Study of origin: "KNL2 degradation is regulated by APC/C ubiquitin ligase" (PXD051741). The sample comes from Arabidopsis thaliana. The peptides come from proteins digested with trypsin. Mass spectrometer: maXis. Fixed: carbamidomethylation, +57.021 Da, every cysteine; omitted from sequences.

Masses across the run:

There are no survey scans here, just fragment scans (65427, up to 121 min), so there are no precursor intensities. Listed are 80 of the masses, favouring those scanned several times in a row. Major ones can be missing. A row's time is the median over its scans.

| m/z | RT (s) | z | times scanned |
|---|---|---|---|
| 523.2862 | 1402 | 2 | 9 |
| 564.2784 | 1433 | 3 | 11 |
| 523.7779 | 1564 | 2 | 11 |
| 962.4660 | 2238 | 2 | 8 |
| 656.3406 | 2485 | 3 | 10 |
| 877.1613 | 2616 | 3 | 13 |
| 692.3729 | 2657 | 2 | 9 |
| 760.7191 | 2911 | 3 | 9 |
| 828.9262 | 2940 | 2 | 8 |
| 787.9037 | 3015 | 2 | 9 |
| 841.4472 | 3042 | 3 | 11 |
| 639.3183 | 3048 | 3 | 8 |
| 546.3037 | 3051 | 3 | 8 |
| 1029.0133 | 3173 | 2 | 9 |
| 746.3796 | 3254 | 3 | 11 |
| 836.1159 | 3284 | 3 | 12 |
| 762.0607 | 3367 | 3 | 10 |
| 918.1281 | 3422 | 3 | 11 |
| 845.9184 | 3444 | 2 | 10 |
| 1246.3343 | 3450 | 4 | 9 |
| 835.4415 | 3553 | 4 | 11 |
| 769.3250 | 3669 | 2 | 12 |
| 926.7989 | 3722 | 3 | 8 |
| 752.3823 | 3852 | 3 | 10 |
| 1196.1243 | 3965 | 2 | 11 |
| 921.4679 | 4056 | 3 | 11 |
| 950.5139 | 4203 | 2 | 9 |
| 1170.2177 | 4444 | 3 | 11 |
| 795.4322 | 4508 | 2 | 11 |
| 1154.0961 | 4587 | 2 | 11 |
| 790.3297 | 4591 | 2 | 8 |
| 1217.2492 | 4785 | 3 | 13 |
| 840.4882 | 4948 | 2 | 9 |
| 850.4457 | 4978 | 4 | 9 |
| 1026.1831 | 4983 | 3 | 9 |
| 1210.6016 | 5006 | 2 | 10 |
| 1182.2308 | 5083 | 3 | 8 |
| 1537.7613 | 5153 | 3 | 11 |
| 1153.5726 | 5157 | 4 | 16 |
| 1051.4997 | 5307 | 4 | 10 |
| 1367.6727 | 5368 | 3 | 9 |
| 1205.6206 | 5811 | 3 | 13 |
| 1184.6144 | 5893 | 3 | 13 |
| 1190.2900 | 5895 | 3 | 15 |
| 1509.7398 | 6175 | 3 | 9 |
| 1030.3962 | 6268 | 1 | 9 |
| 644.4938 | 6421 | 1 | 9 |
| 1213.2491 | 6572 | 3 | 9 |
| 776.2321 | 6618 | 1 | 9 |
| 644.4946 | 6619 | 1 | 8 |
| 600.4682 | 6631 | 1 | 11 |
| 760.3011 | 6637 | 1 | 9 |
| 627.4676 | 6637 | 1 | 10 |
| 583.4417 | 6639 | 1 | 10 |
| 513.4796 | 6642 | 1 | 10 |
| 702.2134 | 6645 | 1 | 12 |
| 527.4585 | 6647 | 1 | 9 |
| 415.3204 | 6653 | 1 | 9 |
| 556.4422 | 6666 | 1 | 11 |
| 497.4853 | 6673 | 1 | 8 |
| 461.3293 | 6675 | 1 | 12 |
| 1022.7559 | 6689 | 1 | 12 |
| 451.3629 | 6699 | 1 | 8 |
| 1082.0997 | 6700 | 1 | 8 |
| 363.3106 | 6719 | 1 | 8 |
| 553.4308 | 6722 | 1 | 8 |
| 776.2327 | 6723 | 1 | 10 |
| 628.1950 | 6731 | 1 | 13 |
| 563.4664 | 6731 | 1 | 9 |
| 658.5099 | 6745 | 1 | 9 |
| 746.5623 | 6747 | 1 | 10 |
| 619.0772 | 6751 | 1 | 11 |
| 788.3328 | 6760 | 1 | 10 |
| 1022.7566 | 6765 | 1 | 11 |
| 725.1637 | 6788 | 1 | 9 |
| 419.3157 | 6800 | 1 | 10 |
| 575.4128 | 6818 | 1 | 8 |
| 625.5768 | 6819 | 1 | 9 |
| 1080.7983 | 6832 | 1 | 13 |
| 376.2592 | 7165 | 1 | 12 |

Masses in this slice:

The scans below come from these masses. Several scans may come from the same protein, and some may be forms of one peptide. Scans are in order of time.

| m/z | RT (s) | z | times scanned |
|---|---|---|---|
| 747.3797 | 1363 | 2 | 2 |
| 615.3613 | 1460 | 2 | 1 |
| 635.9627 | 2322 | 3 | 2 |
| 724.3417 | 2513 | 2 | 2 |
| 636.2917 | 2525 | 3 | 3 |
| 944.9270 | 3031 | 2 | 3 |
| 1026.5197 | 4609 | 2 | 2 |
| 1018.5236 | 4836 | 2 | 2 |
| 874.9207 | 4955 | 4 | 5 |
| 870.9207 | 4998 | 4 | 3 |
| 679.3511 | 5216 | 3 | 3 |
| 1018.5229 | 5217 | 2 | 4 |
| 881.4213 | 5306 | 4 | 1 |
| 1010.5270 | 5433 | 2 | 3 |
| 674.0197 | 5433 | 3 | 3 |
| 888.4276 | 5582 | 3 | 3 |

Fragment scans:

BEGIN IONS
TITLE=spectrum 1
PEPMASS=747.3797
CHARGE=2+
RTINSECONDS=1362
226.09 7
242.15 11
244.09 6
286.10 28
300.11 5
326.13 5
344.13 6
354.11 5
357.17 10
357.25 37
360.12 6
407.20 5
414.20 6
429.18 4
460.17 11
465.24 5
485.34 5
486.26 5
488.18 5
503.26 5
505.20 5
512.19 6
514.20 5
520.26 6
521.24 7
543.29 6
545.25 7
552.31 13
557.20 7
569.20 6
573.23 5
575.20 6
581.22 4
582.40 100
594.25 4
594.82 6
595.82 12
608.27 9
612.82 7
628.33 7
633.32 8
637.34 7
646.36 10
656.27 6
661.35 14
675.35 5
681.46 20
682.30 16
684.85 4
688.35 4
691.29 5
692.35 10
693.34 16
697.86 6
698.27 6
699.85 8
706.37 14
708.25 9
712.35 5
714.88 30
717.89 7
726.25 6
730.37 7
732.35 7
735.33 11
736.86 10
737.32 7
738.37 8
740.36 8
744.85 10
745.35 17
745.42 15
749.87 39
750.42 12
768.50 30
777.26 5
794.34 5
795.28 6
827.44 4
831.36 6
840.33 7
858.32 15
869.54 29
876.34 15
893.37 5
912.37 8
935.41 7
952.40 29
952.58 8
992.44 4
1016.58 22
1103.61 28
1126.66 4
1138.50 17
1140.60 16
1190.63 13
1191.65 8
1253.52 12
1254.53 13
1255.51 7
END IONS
What each peak is: 286.10 b3-H2O+, 357.25 y3+, 460.17 b5-H2O+, 485.34 y4+, 552.31 y10++, 582.40 y5+, 595.82 y11++, 637.34 y12-H2O++, 646.36 y12++, 681.46 y6+, 708.25 b7-H2O+, 726.25 b7+, 738.37 parent-H2O++, 768.50 y7+, 795.28 b8-H2O+, 869.54 y8+, 912.37 b9+, 952.58 y9-CH4SO+, 1016.58 y9+, 1103.61 y10+, 1190.63 y11+
Call: DSTSSM[Oxidation]TSVPKPLK
P(correct): 99%
Could also be: nothing close
Likely co-fragmented peptide: LQDSVSEQSNMEK [z=2] - 242.15 b2+, 407.20 y3+, 521.24 y4+, 608.27 y5+, 952.40 y8+, 1138.50 y10+, 1253.52 y11+

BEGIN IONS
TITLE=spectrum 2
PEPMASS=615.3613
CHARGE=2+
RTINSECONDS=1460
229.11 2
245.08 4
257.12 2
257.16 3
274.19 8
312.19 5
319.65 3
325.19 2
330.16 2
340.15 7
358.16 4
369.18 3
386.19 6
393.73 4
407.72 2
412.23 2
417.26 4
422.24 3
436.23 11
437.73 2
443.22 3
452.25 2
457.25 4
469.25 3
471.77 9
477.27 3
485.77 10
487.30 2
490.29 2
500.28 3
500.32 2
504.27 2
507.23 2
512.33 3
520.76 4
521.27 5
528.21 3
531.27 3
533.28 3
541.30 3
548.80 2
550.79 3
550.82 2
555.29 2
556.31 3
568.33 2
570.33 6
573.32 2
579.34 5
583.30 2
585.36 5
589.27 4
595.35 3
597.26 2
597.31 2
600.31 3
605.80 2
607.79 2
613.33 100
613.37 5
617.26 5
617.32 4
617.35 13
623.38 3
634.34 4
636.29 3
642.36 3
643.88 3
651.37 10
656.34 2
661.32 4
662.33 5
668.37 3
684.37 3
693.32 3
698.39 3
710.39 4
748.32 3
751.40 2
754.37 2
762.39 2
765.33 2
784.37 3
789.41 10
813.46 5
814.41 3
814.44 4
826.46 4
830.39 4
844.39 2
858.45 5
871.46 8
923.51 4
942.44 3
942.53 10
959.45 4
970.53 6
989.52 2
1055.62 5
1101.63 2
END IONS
What each peak is: 407.72 b6++, 417.26 b3+, 436.23 b7++, 485.77 b8++, 623.38 a5+, 634.34 b5-NH3+, 651.37 b5+, 813.46 y7+, 814.44 b6+, 871.46 b7+, 942.53 a8+, 970.53 b8+
Call: FLRPHYGVLK
P(correct): 90%
Could also be: nothing close

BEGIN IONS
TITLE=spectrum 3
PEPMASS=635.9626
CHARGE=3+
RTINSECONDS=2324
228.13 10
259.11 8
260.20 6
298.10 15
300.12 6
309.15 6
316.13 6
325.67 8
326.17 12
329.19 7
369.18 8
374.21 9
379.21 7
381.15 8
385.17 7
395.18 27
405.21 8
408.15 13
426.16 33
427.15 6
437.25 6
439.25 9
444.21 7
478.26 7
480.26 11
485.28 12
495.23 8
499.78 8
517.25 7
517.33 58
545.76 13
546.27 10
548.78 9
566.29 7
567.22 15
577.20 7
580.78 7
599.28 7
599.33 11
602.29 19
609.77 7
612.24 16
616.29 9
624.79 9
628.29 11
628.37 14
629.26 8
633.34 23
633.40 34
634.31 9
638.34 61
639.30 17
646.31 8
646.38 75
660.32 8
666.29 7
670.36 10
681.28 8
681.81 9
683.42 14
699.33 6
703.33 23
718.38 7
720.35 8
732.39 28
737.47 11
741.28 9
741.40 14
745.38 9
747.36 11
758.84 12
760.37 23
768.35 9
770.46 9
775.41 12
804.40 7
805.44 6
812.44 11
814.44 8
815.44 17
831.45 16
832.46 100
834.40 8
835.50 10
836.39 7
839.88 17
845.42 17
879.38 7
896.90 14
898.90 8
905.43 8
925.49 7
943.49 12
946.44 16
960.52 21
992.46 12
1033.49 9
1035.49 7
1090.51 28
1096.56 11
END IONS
What each peak is: 228.13 b2+, 437.25 y3+, 517.25 y8++, 545.76 y9++, 566.29 y4+, 703.33 y12++, 758.84 y13-H2O++, 760.37 y6+, 839.88 y15++, 896.90 y16++, 1033.49 y8+, 1090.51 y9+
Call: LNGSESDIGSWGHEYVR
P(correct): 90%
Could also be: nothing close

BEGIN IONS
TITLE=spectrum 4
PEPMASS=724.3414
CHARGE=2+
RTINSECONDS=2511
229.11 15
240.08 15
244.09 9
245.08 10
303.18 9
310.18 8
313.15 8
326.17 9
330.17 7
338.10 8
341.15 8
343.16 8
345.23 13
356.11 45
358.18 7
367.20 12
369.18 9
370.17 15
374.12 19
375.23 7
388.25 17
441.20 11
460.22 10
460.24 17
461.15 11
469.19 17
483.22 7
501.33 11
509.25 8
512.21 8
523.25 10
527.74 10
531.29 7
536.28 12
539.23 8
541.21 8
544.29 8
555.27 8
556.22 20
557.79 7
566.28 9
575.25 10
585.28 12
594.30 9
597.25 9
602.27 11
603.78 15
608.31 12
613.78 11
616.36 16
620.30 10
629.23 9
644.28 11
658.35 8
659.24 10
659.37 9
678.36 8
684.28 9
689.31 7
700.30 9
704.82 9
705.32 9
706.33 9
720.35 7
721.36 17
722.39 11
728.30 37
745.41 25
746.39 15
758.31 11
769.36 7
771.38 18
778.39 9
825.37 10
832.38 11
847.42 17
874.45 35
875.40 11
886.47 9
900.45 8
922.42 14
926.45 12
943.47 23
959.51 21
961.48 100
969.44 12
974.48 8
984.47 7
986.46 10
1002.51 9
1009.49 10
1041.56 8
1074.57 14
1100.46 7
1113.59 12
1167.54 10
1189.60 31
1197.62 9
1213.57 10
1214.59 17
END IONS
What each peak is: 330.17 int(LSE), 356.11 b3-H2O+, 374.12 b3+, 388.25 y3+, 461.15 int(SEED), 469.19 b4-H2O+, 501.33 y4+, 556.22 b5-H2O+, 616.36 y5+, 745.41 y6+, 874.45 y7+, 943.47 y8-H2O+, 961.48 y8+, 1074.57 y9+, 1189.60 y10+
Call: EEDLSEEDLQLK
P(correct): 99%
Could also be: nothing close
Likely co-fragmented peptide: HSETGM[Oxidation]VDQVLLTTNADGLR [z=3] - 345.23 y3+, 512.21 b5+, 531.29 y5+, 758.31 b7+, 847.42 y8+, 1100.46 b10+

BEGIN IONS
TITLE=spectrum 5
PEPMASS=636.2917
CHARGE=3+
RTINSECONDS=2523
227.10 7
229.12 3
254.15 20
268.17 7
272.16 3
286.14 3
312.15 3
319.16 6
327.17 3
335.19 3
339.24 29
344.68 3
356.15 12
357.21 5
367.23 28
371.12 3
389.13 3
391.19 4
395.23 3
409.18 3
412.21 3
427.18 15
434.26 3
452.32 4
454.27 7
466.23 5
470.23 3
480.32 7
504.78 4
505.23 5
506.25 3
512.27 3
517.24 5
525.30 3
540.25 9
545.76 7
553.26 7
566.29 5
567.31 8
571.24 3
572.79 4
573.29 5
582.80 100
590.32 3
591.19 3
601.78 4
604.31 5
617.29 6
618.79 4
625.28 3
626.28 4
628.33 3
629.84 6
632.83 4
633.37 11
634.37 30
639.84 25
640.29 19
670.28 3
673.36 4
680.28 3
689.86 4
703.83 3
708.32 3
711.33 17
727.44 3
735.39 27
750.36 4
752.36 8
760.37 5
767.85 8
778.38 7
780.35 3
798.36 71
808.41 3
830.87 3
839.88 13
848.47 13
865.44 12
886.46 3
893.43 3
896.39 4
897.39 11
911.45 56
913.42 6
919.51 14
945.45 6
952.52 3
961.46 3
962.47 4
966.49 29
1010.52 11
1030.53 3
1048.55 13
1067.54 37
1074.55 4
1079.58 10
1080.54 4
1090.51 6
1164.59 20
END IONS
Compared with scan 3, this peptide measures about 0.99 Da heavier. Recurring here: that scan's y4+, y6+, y8++, y9+, y9++ and y15++. Moved by the same mass, divided by the ion's charge: scan 3's b2+ to 229.12, y16++ to 897.39.
What each peak is: 229.12 b2+, 286.14 b3+, 356.15 b4-NH3+, 517.24 y8++, 545.76 y9++, 566.29 y4+, 571.24 b6-H2O+, 760.37 y6+, 767.85 y13++, 830.87 y15-H2O++, 839.88 y15++, 897.39 y16++, 1090.51 y9+
Call: LN[Deamidated]GSESDIGSWGHEYVR
P(correct): 70%
Could also be: nothing close

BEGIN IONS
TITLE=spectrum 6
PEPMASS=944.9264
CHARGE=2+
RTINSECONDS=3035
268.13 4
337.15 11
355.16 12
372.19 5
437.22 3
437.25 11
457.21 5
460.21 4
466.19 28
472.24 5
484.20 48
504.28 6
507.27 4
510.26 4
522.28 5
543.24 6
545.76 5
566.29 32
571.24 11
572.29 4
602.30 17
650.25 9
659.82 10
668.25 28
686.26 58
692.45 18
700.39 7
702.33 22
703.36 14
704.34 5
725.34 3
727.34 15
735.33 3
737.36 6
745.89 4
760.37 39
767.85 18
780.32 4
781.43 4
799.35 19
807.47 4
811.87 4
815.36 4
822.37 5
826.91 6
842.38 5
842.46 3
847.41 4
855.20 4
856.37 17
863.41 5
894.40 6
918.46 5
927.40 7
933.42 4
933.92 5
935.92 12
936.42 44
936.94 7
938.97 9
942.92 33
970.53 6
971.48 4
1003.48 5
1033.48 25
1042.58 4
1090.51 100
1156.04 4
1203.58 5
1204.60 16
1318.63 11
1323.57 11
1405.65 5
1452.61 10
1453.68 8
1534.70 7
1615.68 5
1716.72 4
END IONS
Relative to scan 3, this peptide measures about 17.03 Da lighter. Shared peaks include that scan's y3+, y4+, y6+, y8+, y9+ and y9++.
What each peak is: 268.13 b3+, 337.15 b4-H2O+, 355.16 b4+, 437.25 y3+, 466.19 b5-H2O+, 484.20 b5+, 543.24 a6+, 545.76 y9++, 566.29 y4+, 571.24 b6+, 602.30 y10++, 659.82 y11++, 668.25 b7-H2O+, 686.26 b7+, 703.36 y5+, 760.37 y6+, 767.85 y13++, 799.35 b8+, 856.37 b9+, 935.92 parent-H2O++, 936.42 parent-NH3++, 1033.48 y8+, 1090.51 y9+, 1203.58 y10+, 1318.63 y11+, 1323.57 b13+, 1405.65 y12+, 1452.61 b14+, 1534.70 y13+, 1615.68 b15+
Call: LN[Ammonia-loss]GSESDIGSWGHEYVR
P(correct): 70%
Could also be: nothing close

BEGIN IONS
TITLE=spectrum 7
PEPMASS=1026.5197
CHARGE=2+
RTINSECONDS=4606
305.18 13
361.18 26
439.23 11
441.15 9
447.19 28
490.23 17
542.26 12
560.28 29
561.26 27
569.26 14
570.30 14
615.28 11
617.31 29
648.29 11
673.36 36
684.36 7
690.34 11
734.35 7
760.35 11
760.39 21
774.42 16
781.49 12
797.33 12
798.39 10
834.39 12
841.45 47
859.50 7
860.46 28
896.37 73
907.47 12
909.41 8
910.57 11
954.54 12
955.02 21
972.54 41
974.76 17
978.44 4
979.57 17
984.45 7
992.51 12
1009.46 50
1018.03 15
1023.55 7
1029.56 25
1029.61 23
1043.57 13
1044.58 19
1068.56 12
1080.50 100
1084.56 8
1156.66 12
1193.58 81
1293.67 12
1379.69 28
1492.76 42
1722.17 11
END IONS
What each peak is: 361.18 y3+, 447.19 b4+, 490.23 y4+, 542.26 b5-H2O+, 560.28 b5+, 561.26 y5+, 648.29 y6+, 673.36 b6+, 690.34 y13++, 760.39 b7+, 841.45 b8-H2O+, 896.37 y8+, 954.54 b9-H2O+, 972.54 b9+, 1009.46 y9+, 1043.57 b10+, 1080.50 y10+, 1156.66 b11+, 1193.58 y11+, 1379.69 y13+, 1492.76 y14+
Call: M[Oxidation]LADILSVLALTM[Oxidation]SAEGER
P(correct): 99%
Could also be: nothing close

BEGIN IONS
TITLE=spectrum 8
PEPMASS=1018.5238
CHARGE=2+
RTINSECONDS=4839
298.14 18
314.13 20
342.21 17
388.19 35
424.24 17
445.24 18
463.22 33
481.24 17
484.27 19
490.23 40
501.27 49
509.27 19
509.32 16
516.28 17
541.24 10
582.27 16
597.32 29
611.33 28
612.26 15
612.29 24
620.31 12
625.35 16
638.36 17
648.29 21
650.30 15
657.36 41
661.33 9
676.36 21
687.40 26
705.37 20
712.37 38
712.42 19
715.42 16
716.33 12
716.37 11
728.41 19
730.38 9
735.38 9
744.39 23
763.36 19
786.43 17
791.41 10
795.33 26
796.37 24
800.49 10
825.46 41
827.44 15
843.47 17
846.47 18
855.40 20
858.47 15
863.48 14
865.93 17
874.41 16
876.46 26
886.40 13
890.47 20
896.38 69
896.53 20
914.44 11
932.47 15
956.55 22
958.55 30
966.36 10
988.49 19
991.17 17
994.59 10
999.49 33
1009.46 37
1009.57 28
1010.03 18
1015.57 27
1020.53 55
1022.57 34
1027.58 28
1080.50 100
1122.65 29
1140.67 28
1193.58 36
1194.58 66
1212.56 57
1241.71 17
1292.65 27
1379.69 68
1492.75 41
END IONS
Relative to scan 7, the neutral mass is about 15.99 Da lighter. Shared peaks include that scan's y4+, y6+, y8+, y9+, y10+, y11+, y13+ and y14+. Shifted by that mass: scan 7's b6+ to 657.36, b7+ to 744.39, b9+ to 956.55, b10+ to 1027.58, b11+ to 1140.67.
What each peak is: 490.23 y4+, 648.29 y6+, 657.36 b6+, 744.39 b7+, 795.33 y7+, 825.46 b8-H2O+, 843.47 b8+, 896.38 y8+, 956.55 b9+, 1009.46 y9+, 1009.57 b10-H2O+, 1010.03 parent-NH3++, 1027.58 b10+, 1080.50 y10+, 1122.65 b11-H2O+, 1140.67 b11+, 1193.58 y11+, 1241.71 b12+, 1292.65 y12+, 1379.69 y13+, 1492.75 y14+
Call: MLADILSVLALTM[Oxidation]SAEGER
P(correct): 99%
Could also be: nothing close

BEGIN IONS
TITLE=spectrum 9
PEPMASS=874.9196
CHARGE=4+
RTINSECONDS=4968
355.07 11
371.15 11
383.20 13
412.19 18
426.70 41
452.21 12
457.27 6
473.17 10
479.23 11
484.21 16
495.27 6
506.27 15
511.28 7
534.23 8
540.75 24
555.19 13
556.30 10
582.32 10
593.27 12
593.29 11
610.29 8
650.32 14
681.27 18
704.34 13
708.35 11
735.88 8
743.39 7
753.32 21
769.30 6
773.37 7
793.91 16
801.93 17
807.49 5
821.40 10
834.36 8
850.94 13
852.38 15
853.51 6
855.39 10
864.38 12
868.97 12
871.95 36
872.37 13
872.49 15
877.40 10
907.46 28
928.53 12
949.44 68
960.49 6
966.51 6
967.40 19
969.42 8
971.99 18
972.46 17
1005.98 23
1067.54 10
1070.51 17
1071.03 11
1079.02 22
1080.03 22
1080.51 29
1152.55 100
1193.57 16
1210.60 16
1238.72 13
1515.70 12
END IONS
What each peak is: 426.70 b8++, 484.21 b9++, 540.75 b10++, 735.88 y12++, 753.32 b7+, 834.36 b8-H2O+, 852.38 b8+, 907.46 y15++, 949.44 b25+++, 967.40 b9+, 971.99 y16++, 1070.51 b19++, 1079.02 y18++, 1080.51 b10+, 1152.55 y19++, 1193.57 b11+
Call: HNAETEAVDLLM[Oxidation]DVEDLDLLLEHVDNTNFR
P(correct): 90%
Could also be: nothing close

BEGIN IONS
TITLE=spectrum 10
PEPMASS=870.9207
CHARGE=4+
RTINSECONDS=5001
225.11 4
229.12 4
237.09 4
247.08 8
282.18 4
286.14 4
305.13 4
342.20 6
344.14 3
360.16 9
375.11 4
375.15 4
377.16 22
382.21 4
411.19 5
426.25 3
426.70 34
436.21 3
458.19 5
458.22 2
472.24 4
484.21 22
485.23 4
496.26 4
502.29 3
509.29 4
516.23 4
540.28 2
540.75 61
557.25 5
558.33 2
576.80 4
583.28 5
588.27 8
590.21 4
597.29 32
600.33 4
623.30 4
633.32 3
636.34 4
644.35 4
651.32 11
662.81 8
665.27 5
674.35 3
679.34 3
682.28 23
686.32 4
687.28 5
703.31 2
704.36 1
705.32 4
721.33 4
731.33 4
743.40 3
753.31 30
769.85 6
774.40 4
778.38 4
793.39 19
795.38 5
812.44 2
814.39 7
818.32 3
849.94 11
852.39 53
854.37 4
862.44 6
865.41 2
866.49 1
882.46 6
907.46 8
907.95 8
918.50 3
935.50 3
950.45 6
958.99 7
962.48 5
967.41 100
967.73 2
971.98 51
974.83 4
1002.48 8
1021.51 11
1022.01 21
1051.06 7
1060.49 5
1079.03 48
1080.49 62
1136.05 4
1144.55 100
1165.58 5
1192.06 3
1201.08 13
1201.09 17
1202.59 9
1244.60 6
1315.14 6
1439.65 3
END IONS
Against scan 9, this peptide measures about 16.00 Da lighter. Shared peaks include scan 9's b8++, b9+, b9++, b10+, b10++, y15++, y16++ and y18++. Shifted by that mass, divided by the ion's charge: that scan's y19++ to 1144.55.
What each peak is: 229.12 int(DL), 286.14 int(AVD), 305.13 b3-H2O+, 342.20 int(DLL), 360.16 int(LMD), 377.16 b7++, 426.70 b8++, 484.21 b9++, 540.75 b10++, 557.25 y9-H2O++, 597.29 b11++, 633.32 y5-H2O+, 651.32 y5+, 662.81 b12++, 679.34 y11++, 682.28 b6+, 753.31 b7+, 769.85 b14++, 849.94 y14++, 852.39 b8+, 865.41 y7+, 907.46 y15++, 967.41 b9+, 971.98 y16++, 1002.48 y8+, 1021.51 y17++, 1022.01 y17++ isotope, 1079.03 y18++, 1080.49 b10+, 1144.55 y19++, 1201.09 y20++, 1244.60 y10+, 1315.14 y22++, 1439.65 b13+
Call: HNAETEAVDLLMDVEDLDLLLEHVDNTNFR
P(correct): 99%
Could also be: nothing close

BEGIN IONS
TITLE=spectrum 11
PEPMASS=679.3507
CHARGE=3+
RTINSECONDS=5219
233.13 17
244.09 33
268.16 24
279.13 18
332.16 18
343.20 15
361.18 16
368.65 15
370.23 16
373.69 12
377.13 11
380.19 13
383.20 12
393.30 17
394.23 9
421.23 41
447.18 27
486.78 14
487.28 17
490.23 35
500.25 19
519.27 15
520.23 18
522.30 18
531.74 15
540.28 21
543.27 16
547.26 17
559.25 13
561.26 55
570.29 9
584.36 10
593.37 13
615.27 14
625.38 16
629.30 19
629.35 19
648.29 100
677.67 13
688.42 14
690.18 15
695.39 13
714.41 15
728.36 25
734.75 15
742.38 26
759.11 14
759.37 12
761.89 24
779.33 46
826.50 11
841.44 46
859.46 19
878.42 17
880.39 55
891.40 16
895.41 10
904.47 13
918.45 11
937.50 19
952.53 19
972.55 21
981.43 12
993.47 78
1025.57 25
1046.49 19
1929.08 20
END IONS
Relative to scan 7, this peptide measures about 15.99 Da lighter. Shared peaks include scan 7's b4+, b9+, y3+, y4+, y5+ and y6+. Moved by the same mass: that scan's y8+ to 880.39, y9+ to 993.47.
What each peak is: 233.13 a2+, 332.16 b3+, 361.18 y3+, 447.18 b4+, 490.23 y4+, 561.26 y5+, 648.29 y6+, 742.38 b7-H2O+, 779.33 y7+, 841.44 b8-H2O+, 859.46 b8+, 880.39 y8+, 972.55 b9+, 993.47 y9+, 1025.57 b10-H2O+, 1046.49 y10-H2O+
Call: M[Oxidation]LADILSVLALTMSAEGER
P(correct): 99%
Could also be: nothing close

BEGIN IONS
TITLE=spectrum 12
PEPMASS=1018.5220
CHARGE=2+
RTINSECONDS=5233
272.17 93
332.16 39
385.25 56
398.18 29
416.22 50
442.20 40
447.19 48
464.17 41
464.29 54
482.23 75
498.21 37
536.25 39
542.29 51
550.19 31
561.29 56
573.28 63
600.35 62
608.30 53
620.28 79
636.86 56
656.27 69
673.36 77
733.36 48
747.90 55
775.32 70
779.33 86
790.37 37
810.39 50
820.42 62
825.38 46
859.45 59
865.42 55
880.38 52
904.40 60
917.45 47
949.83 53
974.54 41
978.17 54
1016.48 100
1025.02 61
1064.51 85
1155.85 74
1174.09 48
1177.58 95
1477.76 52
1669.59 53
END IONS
The same neutral mass as scan 11, in a different charge state and at about the same time. The peaks in common include that scan's b3+, b4+, b8+, y7+ and y8+.
What each peak is: 332.16 b3+, 447.19 b4+, 673.36 b6+, 779.33 y7+, 859.45 b8+, 880.38 y8+, 1064.51 y10+, 1177.58 y11+
Call: M[Oxidation]LADILSVLALTMSAEGER
P(correct): 90%
Could also be: nothing close

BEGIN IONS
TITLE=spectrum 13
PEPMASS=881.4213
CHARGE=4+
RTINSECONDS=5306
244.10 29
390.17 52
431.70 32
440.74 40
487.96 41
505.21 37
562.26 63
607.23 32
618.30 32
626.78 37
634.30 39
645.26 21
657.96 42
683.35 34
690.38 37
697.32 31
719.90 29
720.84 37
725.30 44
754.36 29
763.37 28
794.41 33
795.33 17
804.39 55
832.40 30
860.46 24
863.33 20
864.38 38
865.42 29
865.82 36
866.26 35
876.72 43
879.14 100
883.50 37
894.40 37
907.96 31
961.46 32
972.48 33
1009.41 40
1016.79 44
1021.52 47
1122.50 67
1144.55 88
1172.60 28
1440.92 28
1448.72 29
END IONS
What each peak is: no ion series assigned
Call: unknown

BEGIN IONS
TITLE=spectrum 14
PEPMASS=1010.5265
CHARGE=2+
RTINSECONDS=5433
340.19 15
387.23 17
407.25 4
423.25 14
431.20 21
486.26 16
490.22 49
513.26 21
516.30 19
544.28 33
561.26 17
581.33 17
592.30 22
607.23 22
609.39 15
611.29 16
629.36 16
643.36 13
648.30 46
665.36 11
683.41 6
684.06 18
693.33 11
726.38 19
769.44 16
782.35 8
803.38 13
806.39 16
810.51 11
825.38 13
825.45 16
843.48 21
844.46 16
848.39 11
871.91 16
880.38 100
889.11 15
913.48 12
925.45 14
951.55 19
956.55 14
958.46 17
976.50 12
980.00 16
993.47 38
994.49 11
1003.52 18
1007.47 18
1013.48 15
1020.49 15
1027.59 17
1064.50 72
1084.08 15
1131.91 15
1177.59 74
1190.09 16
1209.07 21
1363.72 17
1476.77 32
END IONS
Relative to scan 12, this peptide measures about 15.99 Da lighter. Shared peaks include that scan's y8+, y10+ and y11+. Shifted by that mass: scan 12's b4+ to 431.20.
What each peak is: 431.20 b4+, 490.22 y4+, 544.28 b5+, 561.26 y5+, 648.30 y6+, 726.38 b7-H2O+, 825.45 b8-H2O+, 880.38 y8+, 956.55 b9+, 993.47 y9+, 1027.59 b10+, 1064.50 y10+, 1177.59 y11+, 1476.77 y14+
Call: MLADILSVLALTMSAEGER
P(correct): 99%
Could also be: nothing close

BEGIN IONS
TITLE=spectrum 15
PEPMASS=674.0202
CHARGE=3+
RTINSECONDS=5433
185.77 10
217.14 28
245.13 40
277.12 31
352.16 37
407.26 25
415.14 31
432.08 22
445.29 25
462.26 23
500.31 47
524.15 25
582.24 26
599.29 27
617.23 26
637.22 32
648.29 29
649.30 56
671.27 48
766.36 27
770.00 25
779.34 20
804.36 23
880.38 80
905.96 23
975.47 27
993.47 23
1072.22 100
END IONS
Same neutral mass as scan 14, at another charge and at about the same time. Shared peaks include that scan's y6+, y8+ and y9+.
What each peak is: 217.14 a2+, 245.13 b2+, 648.29 y6+, 779.34 y7+, 880.38 y8+, 975.47 y9-H2O+, 993.47 y9+
Call: MLADILSVLALTMSAEGER
P(correct): 90%
Could also be: nothing close

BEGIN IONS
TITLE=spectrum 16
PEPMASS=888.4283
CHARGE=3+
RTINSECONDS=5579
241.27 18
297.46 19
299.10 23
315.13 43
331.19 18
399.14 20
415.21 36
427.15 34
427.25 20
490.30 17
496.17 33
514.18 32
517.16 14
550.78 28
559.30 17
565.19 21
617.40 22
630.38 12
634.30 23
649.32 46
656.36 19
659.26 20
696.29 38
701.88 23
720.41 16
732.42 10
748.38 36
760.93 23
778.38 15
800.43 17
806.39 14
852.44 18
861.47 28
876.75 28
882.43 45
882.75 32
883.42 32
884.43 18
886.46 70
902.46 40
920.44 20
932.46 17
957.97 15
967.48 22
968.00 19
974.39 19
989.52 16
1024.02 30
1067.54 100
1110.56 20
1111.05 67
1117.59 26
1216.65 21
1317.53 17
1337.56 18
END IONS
What each peak is: 315.13 b3+, 415.21 y3+, 427.15 b4-NH3+, 514.18 b5-NH3+, 550.78 y9-NH3++, 559.30 y9++, 649.32 y5+, 656.36 y11-H2O++, 748.38 y6+, 861.47 y7+, 882.43 parent-H2O+++, 882.75 parent-NH3+++, 902.46 y15++, 957.97 y16-H2O++, 989.52 y8+, 1110.56 y19++, 1117.59 y9+, 1216.65 y10+, 1317.53 b12-NH3+
Call: QGEESSIEDLMDLVQQIVSFHMK
P(correct): 90%
Could also be: nothing close

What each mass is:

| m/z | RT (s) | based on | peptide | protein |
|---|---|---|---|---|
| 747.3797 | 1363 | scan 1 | DSTSSM[Oxidation]TSVPKPLK | RPN1B |
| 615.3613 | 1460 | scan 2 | FLRPHYGVLK | RPN1B |
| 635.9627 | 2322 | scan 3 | LNGSESDIGSWGHEYVR | RPN1B |
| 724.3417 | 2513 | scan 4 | EEDLSEEDLQLK | RPN1B |
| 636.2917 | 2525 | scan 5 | LN[Deamidated]GSESDIGSWGHEYVR (uncertain) | RPN1B, if the peptide is right |
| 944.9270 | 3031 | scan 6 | LN[Ammonia-loss]GSESDIGSWGHEYVR (uncertain) | RPN1B, if the peptide is right |
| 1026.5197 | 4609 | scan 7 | M[Oxidation]LADILSVLALTM[Oxidation]SAEGER | RPN1B |
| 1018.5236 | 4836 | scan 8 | MLADILSVLALTM[Oxidation]SAEGER | RPN1B |
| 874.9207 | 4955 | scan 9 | HNAETEAVDLLM[Oxidation]DVEDLDLLLEHVDNTNFR | RPN1B |
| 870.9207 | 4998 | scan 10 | HNAETEAVDLLMDVEDLDLLLEHVDNTNFR | RPN1B |
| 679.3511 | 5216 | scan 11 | M[Oxidation]LADILSVLALTMSAEGER | RPN1B |
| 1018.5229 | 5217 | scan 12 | M[Oxidation]LADILSVLALTMSAEGER | RPN1B |
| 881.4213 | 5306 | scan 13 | not assigned | - |
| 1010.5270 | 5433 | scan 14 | MLADILSVLALTMSAEGER | RPN1B |
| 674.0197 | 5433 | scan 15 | MLADILSVLALTMSAEGER | RPN1B |
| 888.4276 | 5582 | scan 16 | QGEESSIEDLMDLVQQIVSFHMK | RPN1B |

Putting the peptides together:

- Scans 1, 2, 3, 4, 7, 8, 9, 10, 11, 12, 14, 15 and 16: 7 peptides of 26S proteasome non-ATPase regulatory subunit 2 homolog B (RPN1B, Q6XJG8). These scans cover residues 36-47, 78-101, 115-133, 140-156 and 170-222 of its 891 residues. Scans 5 and 6 may belong here too.